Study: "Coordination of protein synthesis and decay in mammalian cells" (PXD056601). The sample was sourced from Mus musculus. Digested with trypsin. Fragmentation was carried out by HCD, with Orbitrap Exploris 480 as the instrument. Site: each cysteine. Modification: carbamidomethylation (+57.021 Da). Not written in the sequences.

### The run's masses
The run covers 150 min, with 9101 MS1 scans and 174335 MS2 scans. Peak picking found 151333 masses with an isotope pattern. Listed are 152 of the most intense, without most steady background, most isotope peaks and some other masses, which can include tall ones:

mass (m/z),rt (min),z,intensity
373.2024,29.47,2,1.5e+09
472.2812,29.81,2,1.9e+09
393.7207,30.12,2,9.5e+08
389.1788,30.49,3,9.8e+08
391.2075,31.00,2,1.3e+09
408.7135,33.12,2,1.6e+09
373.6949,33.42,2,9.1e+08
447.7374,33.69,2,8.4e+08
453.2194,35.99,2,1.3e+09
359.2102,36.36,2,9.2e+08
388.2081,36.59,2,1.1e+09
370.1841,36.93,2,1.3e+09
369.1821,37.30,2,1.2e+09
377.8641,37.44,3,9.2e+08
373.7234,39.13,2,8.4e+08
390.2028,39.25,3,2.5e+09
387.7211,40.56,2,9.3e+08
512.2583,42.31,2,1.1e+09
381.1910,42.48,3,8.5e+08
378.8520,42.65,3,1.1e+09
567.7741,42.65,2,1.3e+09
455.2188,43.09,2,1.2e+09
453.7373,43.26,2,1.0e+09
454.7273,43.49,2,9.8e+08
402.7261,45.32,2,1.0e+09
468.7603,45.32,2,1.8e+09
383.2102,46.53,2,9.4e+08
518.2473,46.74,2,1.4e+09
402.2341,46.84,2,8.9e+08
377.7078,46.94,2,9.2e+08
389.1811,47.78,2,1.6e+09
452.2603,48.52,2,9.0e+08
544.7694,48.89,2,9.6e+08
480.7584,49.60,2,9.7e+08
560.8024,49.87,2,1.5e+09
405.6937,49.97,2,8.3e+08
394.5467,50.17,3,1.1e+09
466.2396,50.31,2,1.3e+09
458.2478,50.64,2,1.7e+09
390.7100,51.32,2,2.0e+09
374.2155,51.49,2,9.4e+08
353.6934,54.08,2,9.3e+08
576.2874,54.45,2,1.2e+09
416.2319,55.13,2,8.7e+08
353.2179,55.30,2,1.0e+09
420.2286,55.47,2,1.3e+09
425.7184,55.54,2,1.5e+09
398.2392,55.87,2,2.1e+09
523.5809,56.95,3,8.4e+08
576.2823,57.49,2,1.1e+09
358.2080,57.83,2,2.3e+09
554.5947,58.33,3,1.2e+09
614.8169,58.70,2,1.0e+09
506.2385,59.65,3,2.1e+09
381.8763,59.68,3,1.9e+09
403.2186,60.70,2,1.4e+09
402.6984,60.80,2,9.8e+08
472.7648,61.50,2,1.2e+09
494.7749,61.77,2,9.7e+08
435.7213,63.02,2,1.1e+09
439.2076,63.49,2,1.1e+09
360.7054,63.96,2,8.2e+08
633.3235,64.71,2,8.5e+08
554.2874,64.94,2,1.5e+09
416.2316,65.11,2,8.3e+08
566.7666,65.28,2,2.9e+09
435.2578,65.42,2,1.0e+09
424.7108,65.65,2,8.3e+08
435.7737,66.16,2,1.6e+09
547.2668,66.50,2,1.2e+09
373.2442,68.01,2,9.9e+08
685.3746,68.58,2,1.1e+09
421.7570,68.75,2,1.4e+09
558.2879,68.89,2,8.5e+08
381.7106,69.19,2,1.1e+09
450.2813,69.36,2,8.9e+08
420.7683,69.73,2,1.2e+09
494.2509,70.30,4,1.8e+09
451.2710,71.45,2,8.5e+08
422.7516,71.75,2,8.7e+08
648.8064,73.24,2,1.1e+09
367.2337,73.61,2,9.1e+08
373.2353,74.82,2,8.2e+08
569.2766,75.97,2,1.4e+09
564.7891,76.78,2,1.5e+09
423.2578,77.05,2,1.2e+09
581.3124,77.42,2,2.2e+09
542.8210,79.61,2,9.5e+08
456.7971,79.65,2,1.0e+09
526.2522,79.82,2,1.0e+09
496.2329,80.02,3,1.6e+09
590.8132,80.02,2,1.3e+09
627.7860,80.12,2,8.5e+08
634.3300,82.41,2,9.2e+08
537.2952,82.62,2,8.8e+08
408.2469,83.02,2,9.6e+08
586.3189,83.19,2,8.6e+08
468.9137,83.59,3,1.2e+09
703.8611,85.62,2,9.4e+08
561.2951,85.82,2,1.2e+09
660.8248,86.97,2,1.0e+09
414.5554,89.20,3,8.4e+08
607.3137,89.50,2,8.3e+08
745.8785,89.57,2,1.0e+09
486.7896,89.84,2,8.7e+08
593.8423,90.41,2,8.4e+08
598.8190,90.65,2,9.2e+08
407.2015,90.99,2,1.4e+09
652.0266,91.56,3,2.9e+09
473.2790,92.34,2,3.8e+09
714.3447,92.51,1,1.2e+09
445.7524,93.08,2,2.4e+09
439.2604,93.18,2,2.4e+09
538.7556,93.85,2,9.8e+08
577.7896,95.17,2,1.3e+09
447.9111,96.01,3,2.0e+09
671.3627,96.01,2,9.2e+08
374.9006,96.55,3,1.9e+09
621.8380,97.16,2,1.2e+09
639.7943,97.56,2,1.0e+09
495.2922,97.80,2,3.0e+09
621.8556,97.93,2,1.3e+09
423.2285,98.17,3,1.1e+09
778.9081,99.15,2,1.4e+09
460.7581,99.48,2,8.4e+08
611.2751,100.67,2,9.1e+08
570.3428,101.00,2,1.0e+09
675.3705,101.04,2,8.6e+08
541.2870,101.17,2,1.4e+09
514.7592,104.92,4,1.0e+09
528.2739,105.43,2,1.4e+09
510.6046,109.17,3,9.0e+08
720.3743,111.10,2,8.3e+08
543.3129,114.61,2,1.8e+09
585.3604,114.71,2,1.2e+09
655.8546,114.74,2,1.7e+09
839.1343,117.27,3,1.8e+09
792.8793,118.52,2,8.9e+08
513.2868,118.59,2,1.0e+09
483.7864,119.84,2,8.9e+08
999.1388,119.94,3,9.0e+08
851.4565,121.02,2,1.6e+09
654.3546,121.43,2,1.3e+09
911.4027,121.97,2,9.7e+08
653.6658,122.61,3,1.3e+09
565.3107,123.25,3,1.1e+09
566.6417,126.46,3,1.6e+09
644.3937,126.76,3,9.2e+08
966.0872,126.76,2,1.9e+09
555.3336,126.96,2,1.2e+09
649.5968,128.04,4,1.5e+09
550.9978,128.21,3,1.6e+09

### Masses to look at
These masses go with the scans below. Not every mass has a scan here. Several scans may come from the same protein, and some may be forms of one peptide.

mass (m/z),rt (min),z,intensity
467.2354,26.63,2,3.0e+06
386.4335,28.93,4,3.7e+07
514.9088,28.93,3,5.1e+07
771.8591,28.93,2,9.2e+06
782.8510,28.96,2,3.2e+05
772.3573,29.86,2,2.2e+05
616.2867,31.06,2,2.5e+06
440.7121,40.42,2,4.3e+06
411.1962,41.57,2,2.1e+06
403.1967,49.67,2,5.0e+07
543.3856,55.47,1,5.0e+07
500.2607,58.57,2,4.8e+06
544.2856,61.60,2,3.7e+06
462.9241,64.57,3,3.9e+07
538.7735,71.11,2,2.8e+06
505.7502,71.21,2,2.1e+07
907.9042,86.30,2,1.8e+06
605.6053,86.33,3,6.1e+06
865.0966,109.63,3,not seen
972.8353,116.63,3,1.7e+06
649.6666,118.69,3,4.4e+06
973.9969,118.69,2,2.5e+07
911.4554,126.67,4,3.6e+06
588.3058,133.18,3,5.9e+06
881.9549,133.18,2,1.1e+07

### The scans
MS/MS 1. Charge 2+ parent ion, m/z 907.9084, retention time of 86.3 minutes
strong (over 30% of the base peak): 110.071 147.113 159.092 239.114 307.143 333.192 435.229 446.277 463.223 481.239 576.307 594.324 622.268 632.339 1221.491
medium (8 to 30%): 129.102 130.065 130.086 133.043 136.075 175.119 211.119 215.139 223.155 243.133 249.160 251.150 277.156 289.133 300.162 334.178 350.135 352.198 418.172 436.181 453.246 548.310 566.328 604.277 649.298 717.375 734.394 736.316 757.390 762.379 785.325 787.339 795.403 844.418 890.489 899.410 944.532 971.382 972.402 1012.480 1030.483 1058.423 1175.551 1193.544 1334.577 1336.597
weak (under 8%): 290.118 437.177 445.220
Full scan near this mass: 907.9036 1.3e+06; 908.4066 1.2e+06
Annotation:
ion	m/z
y1 +K	147.113
y2 +C	307.143
y3 +E	436.181
y4 +W	622.268
y5 +Y	785.325
y7 +GE	971.382
y8 +S	1058.423
y9 +Y	1221.491
y10 +I	1334.577
y11^2 +H	736.316
b2 +EL	243.133
b4 +TH	481.239
b5 +I	594.324
b6 +Y	757.390
b7 +S	844.418
b9 +GE	1030.483
b10 +Y	1193.544
y1-H2O	129.102
y1-NH3	130.086
y2-H2O	289.133
y2-NH3	290.118
y3-H2O	418.172
b4-H2O	463.223
b5-H2O	576.307
b9-H2O	1012.480
a2	215.139
a4	453.246
a5	566.328
internal-TH-CO	211.119
internal-HI-CO	223.155
internal-TH	239.114
internal-IY-CO	249.160
internal-HI	251.150
internal-IY	277.156
internal-GEY	350.135
internal-LTH	352.198
imm H	110.071
imm C(cam)	133.043
imm Y	136.075
imm W	159.092
Potential peptides:
1) ELTHIYSGEYWECK, 99%

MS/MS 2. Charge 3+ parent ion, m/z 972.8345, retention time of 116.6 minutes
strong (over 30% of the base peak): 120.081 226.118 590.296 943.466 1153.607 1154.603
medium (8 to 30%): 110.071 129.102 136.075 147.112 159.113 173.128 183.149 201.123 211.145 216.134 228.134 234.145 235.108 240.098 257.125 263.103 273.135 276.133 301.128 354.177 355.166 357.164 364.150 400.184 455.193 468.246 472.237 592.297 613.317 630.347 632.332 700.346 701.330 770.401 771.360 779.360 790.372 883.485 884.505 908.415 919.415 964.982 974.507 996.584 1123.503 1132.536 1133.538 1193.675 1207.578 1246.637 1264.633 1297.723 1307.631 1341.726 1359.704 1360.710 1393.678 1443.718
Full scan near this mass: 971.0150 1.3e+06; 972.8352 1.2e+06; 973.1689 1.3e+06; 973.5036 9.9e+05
Annotation: no ion series assigned
Potential peptides: unknown

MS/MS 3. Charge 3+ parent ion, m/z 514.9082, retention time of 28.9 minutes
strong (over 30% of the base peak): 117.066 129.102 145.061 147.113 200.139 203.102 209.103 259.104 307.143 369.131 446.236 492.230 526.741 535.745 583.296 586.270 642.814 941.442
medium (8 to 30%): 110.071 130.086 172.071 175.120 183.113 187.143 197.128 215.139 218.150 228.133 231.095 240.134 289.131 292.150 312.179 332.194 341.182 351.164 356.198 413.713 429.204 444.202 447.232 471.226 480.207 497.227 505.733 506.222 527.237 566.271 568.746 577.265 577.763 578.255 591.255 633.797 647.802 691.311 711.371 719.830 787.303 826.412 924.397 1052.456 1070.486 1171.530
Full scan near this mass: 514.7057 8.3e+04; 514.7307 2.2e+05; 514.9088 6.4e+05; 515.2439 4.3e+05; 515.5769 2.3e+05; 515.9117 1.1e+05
Annotation:
ion	m/z
y1 +K	147.113
y2 +A	218.150
y3 +N	332.194
y4 +N	446.236
y5 +H	583.296
y5^2	292.150
y6^2 +K	356.198
y7 +D	826.412
y7^2	413.713
y8 +D	941.442
y8^2	471.226
y9 +E	1070.486
y9^2	535.745
y10 +T	1171.530
y10^2	586.270
y11^2 +L	642.814
b2 +SG	145.061
b3 +N	259.104
y1-H2O	129.102
y1-NH3	130.086
y2-H2O	200.139
y4-NH3	429.204
y5-NH3	566.271
y9-H2O^2	526.741
y9-NH3^2	527.237
y10-H2O^2	577.265
y10-NH3^2	577.763
y13-NH3^2	719.830
a2	117.066
internal-GN	172.071
internal-LT-CO	187.143
internal-LT-H2O	197.128
internal-TE-CO	203.102
internal-LT	215.139
internal-NL	228.133
internal-TE	231.095
imm H	110.071
Potential peptides:
1) SGNLTEDDKHNNAK, 99%

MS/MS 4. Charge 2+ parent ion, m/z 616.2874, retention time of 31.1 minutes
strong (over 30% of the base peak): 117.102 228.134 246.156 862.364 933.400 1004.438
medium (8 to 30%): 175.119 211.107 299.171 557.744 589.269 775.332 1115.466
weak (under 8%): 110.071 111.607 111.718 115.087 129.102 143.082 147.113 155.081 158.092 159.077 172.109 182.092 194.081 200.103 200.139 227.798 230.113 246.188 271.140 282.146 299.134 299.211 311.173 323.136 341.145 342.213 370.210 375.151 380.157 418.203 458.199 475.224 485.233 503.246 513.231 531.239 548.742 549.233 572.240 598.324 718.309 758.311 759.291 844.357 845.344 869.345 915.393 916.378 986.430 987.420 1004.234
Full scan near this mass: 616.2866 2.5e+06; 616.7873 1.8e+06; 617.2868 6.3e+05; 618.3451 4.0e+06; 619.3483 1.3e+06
Annotation:
ion	m/z
y1 +R	175.119
y2 +A	246.156
y4 +GD	418.203
y5 +G	475.224
y6 +N	589.269
y7 +E	718.309
y8 +G	775.332
y9 +S	862.364
y10 +A	933.400
y11 +A	1004.438
b2 +VQ	228.134
b3 +A	299.171
b4 +A	370.210
y1-NH3	158.092
y5-NH3	458.199
y6-NH3	572.240
y8-NH3	758.311
y9-H2O	844.357
y9-NH3	845.344
y10-H2O	915.393
y10-NH3	916.378
y11-NH3	987.420
y12-NH3	1115.466
y12-H2O^2	557.744
b2-NH3	211.107
b3-NH3	282.146
a2	200.139
a4	342.213
internal-AA-CO	115.087
internal-AA	143.082
internal-AS	159.077
internal-QA-CO	172.109
internal-QA	200.103
internal-AAS	230.113
internal-QAA	271.140
Potential peptides:
1) VQAASGENGGDAR, 99%

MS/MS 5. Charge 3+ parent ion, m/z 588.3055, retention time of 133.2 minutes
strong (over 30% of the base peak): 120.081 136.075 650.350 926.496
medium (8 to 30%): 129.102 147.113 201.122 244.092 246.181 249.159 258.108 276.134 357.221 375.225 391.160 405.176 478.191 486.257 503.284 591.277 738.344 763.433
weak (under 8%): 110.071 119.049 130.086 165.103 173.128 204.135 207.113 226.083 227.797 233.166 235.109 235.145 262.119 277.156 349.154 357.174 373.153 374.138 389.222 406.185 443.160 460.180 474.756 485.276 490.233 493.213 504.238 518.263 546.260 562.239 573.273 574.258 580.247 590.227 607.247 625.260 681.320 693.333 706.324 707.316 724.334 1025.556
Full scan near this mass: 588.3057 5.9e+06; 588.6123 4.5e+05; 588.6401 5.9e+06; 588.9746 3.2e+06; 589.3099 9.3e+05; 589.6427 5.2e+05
Annotation:
ion	m/z
y1 +K	147.113
y2 +V	246.181
y3 +E	375.225
y4 +Q	503.284
y5 +F	650.350
y6 +I	763.433
y7 +Y	926.496
y8 +V	1025.556
b2 +IS	201.122
b5 +FNE	591.277
b6 +F	738.344
y1-H2O	129.102
y1-NH3	130.086
y4-H2O	485.276
y4-NH3	486.257
a2	173.128
internal-SF-CO	207.113
internal-NE-H2O	226.083
internal-SF	235.109
internal-NE	244.092
internal-YI-CO	249.159
internal-QE	258.108
internal-FN	262.119
internal-FQ	276.134
internal-YI	277.156
internal-QEV	357.174
internal-FNE-H2O	373.153
internal-FNE	391.160
internal-FQE	405.176
internal-SFNE	478.191
internal-IFQE	518.263
imm F	120.081
imm Y	136.075
Potential peptides:
1) ISFNEFVYIFQEVK, 99%

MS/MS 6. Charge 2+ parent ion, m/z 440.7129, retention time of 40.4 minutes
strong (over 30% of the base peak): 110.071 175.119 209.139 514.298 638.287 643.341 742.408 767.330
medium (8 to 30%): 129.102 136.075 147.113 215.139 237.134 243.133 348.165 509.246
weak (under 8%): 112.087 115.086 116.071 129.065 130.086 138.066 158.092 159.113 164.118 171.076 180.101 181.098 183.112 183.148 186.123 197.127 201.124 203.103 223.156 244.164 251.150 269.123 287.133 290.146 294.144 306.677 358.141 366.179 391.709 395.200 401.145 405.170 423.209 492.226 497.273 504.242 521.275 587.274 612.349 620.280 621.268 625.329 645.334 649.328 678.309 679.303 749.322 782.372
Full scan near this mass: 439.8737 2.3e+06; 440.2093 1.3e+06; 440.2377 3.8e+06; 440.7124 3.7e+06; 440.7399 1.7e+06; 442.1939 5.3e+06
Annotation:
ion	m/z
y1 +R	175.119
y3 +GY	395.200
y4 +N	509.246
y5 +E	638.287
y6 +E	767.330
b2 +LE	243.133
y1-NH3	158.092
y5-H2O	620.280
y6-H2O	749.322
a2	215.139
imm R-NH3	112.087
imm Y	136.075
Potential peptides:
1) LEENGYR, 99%

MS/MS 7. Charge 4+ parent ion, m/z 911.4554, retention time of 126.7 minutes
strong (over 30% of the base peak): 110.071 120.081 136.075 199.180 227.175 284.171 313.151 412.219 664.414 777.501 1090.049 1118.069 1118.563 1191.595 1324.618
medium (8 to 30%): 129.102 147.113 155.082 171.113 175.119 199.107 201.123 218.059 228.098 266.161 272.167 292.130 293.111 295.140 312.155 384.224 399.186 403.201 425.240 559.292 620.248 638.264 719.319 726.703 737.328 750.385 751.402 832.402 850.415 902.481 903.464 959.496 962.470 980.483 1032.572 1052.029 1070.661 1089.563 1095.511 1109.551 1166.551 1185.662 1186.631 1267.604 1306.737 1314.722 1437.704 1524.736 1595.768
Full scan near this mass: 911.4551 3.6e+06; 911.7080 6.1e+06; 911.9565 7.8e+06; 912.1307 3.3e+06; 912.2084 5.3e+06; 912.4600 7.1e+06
Annotation:
ion	m/z
y1 +K	147.113
y2 +H	284.171
y6	664.414
y7 +L	777.501
y10 +GHV	1070.661
y11 +D	1185.662
y12 +E	1314.722
y17^2	959.496
y19^2 +PY	1089.563
y19^3	726.703
y20^2 +G	1118.069
y21^2 +F	1191.595
b2 +GC	218.059
b6	638.264
b7 +V	737.328
b8 +I	850.415
y1-H2O	129.102
y2-H2O	266.161
y20-NH3^2	1109.551
b6-H2O	620.248
b7-H2O	719.319
b8-H2O	832.402
internal-GP	155.082
internal-AV	171.113
internal-PT	199.107
internal-LI-CO	199.180
internal-LI	227.175
internal-PTN-H2O	295.140
internal-PTN	313.151
internal-PTNV	412.219
internal-PTNVF	559.292
imm H	110.071
imm F	120.081
imm Y	136.075
y20^2 13C	1118.563
Potential peptides:
1) GCTFTAVIPTNVFGPYDNFNIEDGHVLPGLIHK, 90%

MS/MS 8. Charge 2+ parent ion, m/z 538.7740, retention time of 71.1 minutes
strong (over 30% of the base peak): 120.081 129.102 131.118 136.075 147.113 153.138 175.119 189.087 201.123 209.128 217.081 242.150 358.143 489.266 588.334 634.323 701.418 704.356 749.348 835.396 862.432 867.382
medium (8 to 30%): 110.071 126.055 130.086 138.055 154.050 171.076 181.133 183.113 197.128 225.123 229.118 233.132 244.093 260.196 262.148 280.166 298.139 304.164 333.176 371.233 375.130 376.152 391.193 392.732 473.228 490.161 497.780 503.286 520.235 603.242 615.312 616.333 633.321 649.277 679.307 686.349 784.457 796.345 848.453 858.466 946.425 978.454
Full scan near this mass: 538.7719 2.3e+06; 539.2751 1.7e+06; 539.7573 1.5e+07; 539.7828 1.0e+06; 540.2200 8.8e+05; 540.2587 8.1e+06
Annotation:
ion	m/z
y1 +R	175.119
y2 +S	262.148
y3 +E	391.193
y4 +E	520.235
y5 +L	633.321
y6 +A	704.356
y7 +M	835.396
b2 +LQ	242.150
b6	686.349
y5-H2O	615.312
y8-NH3	946.425
y8-H2O^2	473.228
b2-NH3	225.123
Potential peptides:
1) LQMALEESR, 99%
Looks chimeric with: EVM[Oxidation]IVGVGEK/2 at m/z 538.79, with y1 147.113, b2 229.118, y3 333.176, b3 376.152, y5 489.266, y6 588.334, y7 701.418, y8 848.453

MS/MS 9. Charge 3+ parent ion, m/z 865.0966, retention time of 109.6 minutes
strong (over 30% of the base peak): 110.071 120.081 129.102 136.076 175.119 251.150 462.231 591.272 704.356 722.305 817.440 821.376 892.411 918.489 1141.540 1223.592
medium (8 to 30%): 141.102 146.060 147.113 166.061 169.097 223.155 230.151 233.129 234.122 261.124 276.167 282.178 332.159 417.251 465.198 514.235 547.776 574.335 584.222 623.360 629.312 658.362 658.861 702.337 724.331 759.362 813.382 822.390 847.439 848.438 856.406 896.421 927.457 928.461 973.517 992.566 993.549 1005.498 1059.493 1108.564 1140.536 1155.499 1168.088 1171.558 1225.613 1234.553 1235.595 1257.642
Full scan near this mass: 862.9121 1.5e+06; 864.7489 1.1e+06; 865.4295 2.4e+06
Annotation:
ion	m/z
y1 +R	175.119
y2 +T	276.167
y4 +GE	462.231
y5 +E	591.272
y6 +L	704.356
y7 +L	817.440
y8 +T	918.489
y9 +W[Trp->Kynurenin]	1108.564
y10 +D	1223.592
b2 +YP	261.124
b3 +A	332.159
b11^2	629.312
a2	233.129
imm Y	136.076
Potential peptides:
1) YPALTKPENQDIDW[Trp->Kynurenin]TLLEGETR, 90%

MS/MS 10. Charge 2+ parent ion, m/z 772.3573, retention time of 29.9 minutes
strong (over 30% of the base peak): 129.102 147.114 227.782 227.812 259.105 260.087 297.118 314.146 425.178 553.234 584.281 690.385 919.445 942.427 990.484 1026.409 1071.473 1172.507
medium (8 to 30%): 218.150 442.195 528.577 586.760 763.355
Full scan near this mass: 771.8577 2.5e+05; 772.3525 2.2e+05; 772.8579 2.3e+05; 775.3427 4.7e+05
Against scan 3, the neutral mass is about 1.00 Da heavier. Recurring here: scan 3's b3, y1 and y2. Shifted by that mass, divided by the ion's charge: scan 3's y5 to 584.281, y8 to 942.427, y9 to 1071.473, y10 to 1172.507, y10^2 to 586.760.
Annotation:
ion	m/z
y1 +K	147.114
y2 +A	218.150
y5 +HN[Deamidated]N	584.281
y8 +DDK	942.427
y9 +E	1071.473
y10 +T	1172.507
y10^2	586.760
b3 +SGN	259.105
y1-H2O	129.102
parent-H2O^2	763.355
Potential peptides:
1) SGNLTEDDKHN[Deamidated]NAK, 65%
2) SGNLTEDDKHNN[Deamidated]AK, 35%
The peaks do not settle the modification site.

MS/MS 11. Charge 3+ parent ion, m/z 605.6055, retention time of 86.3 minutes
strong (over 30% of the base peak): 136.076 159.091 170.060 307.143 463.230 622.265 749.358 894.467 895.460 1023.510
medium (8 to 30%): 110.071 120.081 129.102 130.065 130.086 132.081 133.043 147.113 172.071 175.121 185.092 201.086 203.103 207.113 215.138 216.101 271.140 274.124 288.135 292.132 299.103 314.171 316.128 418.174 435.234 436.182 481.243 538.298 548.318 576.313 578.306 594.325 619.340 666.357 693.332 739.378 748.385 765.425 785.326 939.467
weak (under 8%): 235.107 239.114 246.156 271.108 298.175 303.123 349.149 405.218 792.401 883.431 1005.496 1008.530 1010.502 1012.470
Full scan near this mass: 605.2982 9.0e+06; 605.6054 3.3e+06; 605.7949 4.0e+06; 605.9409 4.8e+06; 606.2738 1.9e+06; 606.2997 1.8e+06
The same neutral mass as scan 1, in a different charge state and at about the same time. Recurring here: scan 1's b4, b5, y1, y2, y3, y4 and y5.
Annotation:
ion	m/z
y1 +K	147.113
y2 +C	307.143
y3 +E	436.182
y4 +W	622.265
y5 +Y	785.326
b4	481.243
b5 +I	594.325
y1-H2O	129.102
y1-NH3	130.086
y3-H2O	418.174
y4-NH3^2	303.123
b4-H2O	463.230
b5-H2O	576.313
b6-H2O	739.378
b8-H2O	883.431
b9-H2O	1012.470
a2	215.138
imm H	110.071
imm C(cam)	133.043
imm Y	136.076
imm W	159.091
Potential peptides:
1) ELTHIYSGEYWECK, 99%

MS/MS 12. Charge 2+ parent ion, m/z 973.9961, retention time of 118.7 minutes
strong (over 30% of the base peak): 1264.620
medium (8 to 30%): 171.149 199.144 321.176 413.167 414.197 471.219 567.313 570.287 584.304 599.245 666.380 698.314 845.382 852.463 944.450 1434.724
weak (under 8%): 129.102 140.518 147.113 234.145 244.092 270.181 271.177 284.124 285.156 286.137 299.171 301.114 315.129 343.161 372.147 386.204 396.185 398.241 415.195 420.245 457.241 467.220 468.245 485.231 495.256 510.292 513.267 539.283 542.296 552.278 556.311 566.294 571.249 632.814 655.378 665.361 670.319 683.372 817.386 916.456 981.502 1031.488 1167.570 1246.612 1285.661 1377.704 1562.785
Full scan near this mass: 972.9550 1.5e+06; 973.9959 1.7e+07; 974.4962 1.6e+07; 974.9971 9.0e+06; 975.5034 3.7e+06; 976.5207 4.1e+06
Annotation:
ion	m/z
y1 +K	147.113
y2 +S	234.145
y3 +S	321.176
y4 +V	420.245
y5 +F	567.313
y6 +V	666.380
y7 +W	852.463
y8 +E	981.502
y10 +GE	1167.570
y11 +P	1264.620
y11^2	632.814
y12 +L	1377.704
y13 +G	1434.724
y15 +GA	1562.785
b2 +VV	199.144
b3 +A	270.181
b6 +DGA	513.267
b7 +G	570.287
b8 +L	683.372
y1-H2O	129.102
y11-H2O	1246.612
b6-H2O	495.256
b7-H2O	552.278
b8-H2O	665.361
a2	171.149
a7	542.296
a8	655.378
internal-ADG	244.092
internal-PGE	284.124
internal-VAD	286.137
internal-GAGL	299.171
internal-DGAG	301.114
internal-ADGA	315.129
internal-VADG	343.161
internal-PGEE	413.167
internal-EWV	415.195
internal-PGEEW	599.245
internal-PGEEWV	698.314
Potential peptides:
1) VVADGAGLPGEEWVFVSSK, 99%

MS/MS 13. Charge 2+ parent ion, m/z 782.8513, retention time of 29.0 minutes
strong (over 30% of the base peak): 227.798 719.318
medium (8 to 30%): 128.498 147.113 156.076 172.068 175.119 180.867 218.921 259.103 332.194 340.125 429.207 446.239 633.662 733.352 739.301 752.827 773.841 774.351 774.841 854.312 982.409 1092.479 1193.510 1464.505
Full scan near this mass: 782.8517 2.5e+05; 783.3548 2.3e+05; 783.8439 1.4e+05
Compared with scan 3, the neutral mass is about 21.99 Da heavier. Recurring here: that scan's b3, y1, y3 and y4. Shifted by that mass: that scan's y9 to 1092.479, y10 to 1193.510.
Annotation:
ion	m/z
y1 +K	147.113
y3 +NA	332.194
y4 +N	446.239
y9	1092.479
y10 +T	1193.510
b3 +SGN	259.103
b7	739.301
b8 +D	854.312
b9 +K	982.409
y4-NH3	429.207
parent-H2O^2	773.841
parent-NH3^2	774.351
Potential peptides:
1) SGNLTEDDKHNNAK and a sodium ion in place of a proton (+21.982 Da), position not fixed by the fragments, 90%

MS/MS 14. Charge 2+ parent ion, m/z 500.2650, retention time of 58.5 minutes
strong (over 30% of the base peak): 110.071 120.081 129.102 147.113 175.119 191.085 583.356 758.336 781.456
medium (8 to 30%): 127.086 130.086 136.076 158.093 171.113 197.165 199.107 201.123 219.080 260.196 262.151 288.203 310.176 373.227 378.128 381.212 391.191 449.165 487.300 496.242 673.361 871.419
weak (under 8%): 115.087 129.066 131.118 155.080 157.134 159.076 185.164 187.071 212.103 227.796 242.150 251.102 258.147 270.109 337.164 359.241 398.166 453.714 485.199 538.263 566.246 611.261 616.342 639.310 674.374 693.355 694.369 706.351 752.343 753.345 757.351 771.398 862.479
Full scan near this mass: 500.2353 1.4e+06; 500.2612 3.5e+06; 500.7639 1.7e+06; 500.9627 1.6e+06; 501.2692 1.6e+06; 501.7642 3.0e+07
Annotation:
ion	m/z
y1 +K	147.113
y2 +Y	310.176
y3 +A	381.212
y4 +D	496.242
y5 +D	611.261
y6 +F	758.336
y7 +I	871.419
y1-H2O	129.102
y1-NH3	130.086
b6-NH3^2	337.164
internal-FDD	378.128
internal-FDDA	449.165
imm F	120.081
imm Y	136.076
Potential peptides:
1) KIFDDAYK, 90%

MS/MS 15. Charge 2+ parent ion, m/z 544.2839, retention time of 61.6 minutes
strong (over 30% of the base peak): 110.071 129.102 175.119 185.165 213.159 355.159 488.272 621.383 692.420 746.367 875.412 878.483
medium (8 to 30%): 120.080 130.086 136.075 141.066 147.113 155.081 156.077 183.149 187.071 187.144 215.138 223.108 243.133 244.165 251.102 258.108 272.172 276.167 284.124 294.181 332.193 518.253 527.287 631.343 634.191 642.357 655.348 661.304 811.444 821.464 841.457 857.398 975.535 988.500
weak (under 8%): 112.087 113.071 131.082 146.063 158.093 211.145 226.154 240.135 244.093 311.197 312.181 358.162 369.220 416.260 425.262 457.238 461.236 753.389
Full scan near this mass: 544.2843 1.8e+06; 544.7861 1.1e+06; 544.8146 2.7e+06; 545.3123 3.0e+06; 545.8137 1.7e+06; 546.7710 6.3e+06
Annotation:
ion	m/z
y1 +K	147.113
y3 +GQ	332.193
y4 +E	461.236
y5 +G	518.253
y6 +L	631.343
y7 +D	746.367
y8 +E	875.412
y9 +L	988.500
b2 +VL	213.159
y1-H2O	129.102
y1-NH3	130.086
y8-H2O	857.398
a2	185.165
internal-GEG	244.093
internal-LED	358.162
Potential peptides:
1) VLEDLGEGQK, 99%

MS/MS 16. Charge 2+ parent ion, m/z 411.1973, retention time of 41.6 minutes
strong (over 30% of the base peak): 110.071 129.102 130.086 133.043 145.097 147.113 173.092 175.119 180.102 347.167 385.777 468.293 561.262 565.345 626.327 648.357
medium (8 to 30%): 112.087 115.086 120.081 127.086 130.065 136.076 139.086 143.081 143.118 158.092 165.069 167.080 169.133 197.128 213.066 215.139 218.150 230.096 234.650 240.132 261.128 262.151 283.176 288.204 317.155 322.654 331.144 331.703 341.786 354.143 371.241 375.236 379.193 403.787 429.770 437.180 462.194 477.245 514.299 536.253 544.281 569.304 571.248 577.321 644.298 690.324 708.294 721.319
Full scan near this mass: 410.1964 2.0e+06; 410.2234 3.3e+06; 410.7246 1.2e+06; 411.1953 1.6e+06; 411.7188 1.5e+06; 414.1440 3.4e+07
Annotation:
ion	m/z
y1 +R	175.119
y3 +GD	347.167
y4 +D	462.194
y5 +V	561.262
y6 +M[Oxidation]	708.294
b2 +LM[Oxidation]	261.128
y1-NH3	158.092
y6-CH4SO	644.298
b2-CH4SO	197.128
parent-CH4SO^2	379.193
imm R-NH3	112.087
Potential peptides:
1) LM[Oxidation]VDGDR, 90%

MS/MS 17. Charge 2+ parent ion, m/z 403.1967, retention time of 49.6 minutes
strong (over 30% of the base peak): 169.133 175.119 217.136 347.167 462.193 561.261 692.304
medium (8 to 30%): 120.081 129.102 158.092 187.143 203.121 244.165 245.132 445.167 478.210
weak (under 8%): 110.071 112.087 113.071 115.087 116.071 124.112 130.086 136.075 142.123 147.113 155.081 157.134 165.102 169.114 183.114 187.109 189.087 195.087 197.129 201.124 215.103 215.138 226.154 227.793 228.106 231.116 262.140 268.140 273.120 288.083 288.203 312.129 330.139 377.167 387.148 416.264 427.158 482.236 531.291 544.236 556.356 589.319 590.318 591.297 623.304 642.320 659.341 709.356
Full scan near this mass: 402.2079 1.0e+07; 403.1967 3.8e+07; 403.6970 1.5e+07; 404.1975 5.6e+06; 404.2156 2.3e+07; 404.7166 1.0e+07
Relative to scan 16, this peptide measures about 16.00 Da lighter. Shared peaks include that scan's y1, y3, y4 and y5. Shifted by that mass: that scan's b2 to 245.132, y6 to 692.304.
Annotation:
ion	m/z
y1 +R	175.119
y3 +GD	347.167
y4 +D	462.193
y5 +V	561.261
y6 +M	692.304
b2 +LM	245.132
y1-NH3	158.092
y2-NH3	273.120
y3-NH3	330.139
y4-NH3	445.167
y5-NH3	544.236
a2	217.136
internal-VD-CO	187.109
internal-MV-CO	203.121
internal-VD	215.103
internal-MV	231.116
internal-DGD	288.083
internal-VDGD	387.148
imm R-NH3	112.087
Potential peptides:
1) LMVDGDR, 99%

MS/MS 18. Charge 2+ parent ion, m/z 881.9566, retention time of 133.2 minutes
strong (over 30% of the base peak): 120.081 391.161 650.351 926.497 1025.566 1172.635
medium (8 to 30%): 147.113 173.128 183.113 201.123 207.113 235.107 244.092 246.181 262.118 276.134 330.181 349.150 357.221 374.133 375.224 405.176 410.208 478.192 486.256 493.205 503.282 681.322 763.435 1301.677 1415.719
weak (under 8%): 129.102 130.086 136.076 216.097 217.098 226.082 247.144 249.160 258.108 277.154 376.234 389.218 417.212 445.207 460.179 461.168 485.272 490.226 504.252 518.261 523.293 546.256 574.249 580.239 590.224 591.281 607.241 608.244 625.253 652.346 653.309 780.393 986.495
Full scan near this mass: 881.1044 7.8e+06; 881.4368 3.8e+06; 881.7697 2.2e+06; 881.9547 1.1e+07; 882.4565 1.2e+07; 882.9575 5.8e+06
Same neutral mass as scan 5, in a different charge state and at about the same time. The peaks in common include scan 5's y1, y2, y3, y4, y5, y6, y7 and y8.
Annotation:
ion	m/z
y1 +K	147.113
y2 +V	246.181
y3 +E	375.224
y4 +Q	503.282
y5 +F	650.351
y6 +I	763.435
y7 +Y	926.497
y8 +V	1025.566
y9 +F	1172.635
y10 +E	1301.677
y11 +N	1415.719
b2 +IS	201.123
b5 +FNE	591.281
y1-H2O	129.102
y1-NH3	130.086
y4-H2O	485.272
y4-NH3	486.256
b2-H2O	183.113
b3-H2O	330.181
b4-NH3	445.207
b5-NH3	574.249
a2	173.128
internal-SF-CO	207.113
internal-NE-CO	216.097
internal-SF-H2O	217.098
internal-NE-H2O	226.082
internal-SF	235.107
internal-NE	244.092
internal-FV	247.144
internal-YI-CO	249.160
internal-QE	258.108
internal-FN	262.118
internal-FQ	276.134
internal-YI	277.154
internal-SFN	349.150
internal-IFQ	389.218
internal-FNE	391.161
internal-FQE	405.176
internal-FVY	410.208
internal-SFNE	478.192
internal-NEFV	490.226
internal-IFQE	518.261
internal-FVYI	523.293
imm F	120.081
imm Y	136.076
Potential peptides:
1) ISFNEFVYIFQEVK, 99%

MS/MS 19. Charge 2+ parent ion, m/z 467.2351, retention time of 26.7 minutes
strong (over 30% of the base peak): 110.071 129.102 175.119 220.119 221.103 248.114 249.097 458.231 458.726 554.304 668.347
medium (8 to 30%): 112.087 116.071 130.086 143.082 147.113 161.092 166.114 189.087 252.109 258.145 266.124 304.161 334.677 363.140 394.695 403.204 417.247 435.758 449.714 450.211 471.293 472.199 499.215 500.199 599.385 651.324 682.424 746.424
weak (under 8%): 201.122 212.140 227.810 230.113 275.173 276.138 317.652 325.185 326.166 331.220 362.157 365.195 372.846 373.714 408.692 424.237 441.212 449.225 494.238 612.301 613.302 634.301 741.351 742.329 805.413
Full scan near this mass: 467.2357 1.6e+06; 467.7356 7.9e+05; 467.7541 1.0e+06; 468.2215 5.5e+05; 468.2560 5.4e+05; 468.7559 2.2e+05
Annotation:
ion	m/z
y1 +R	175.119
y2 +E	304.161
y3 +L	417.247
y4 +H	554.304
y5 +N	668.347
y5^2	334.677
y6 +H	805.413
y6^2	403.204
b2 +QH	266.124
y5-NH3	651.324
y5-NH3^2	326.166
y6-NH3^2	394.695
b2-H2O	248.114
b2-NH3	249.097
b3-H2O	362.157
b3-NH3	363.140
b4-H2O	499.215
b4-NH3	500.199
b5-H2O	612.301
b6-NH3	742.329
parent-H2O^2	458.231
parent-NH3^2	458.726
internal-HN	252.109
internal-NHL	365.195
internal-NHLE	494.238
imm H	110.071
imm R-NH3	112.087
Potential peptides:
1) QHNHLER, 99%

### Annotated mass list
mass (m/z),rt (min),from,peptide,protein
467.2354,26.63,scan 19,QHNHLER,Osbp
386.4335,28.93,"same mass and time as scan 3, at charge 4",SGNLTEDDKHNNAK,Pls3
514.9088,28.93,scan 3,SGNLTEDDKHNNAK,Pls3
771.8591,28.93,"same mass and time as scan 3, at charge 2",SGNLTEDDKHNNAK,Pls3
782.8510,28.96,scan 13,"SGNLTEDDKHNNAK and a sodium ion in place of a proton (+21.982 Da), position not fixed by the fragments",Pls3
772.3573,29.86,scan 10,SGNLTEDDKHN[Deamidated]NAK (site uncertain),Pls3
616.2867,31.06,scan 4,VQAASGENGGDAR,Osbp
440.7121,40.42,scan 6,LEENGYR,Osbp
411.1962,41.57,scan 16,LM[Oxidation]VDGDR,Pls3
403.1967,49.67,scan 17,LMVDGDR,Pls3
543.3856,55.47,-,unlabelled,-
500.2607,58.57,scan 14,KIFDDAYK,Nsf
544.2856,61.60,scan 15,VLEDLGEGQK,Pls3
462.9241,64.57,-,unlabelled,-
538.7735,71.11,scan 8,LQMALEESR,Epn2
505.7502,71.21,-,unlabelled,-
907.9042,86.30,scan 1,ELTHIYSGEYWECK,Osbp
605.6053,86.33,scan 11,ELTHIYSGEYWECK,Osbp
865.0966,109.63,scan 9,YPALTKPENQDIDW[Trp->Kynurenin]TLLEGETR,Pls3
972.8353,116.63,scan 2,unlabelled,-
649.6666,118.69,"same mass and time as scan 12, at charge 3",VVADGAGLPGEEWVFVSSK,Gfus
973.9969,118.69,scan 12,VVADGAGLPGEEWVFVSSK,Gfus
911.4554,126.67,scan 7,GCTFTAVIPTNVFGPYDNFNIEDGHVLPGLIHK,Gfus
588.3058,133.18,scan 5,ISFNEFVYIFQEVK,Pls3
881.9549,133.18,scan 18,ISFNEFVYIFQEVK,Pls3

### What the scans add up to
- Scans 1, 4, 6, 11 and 19: 4 peptides of Oxysterol-binding protein 1 (Osbp, Q3B7Z2). These scans cover residues 312-318, 506-512, 653-665 and 780-793 of its 805 residues.
- Scans 3, 5, 9, 10, 13, 15, 16, 17 and 18: 5 peptides of Plastin-3 (Pls3, Q99K51). These scans cover residues 60-66, 72-85, 377-398, 509-518 and 574-587 of its 630 residues.
- Scans 7 and 12: 2 peptides of GDP-L-fucose synthase (Gfus, P23591). These scans cover residues 26-44 and 162-194 of its 321 residues.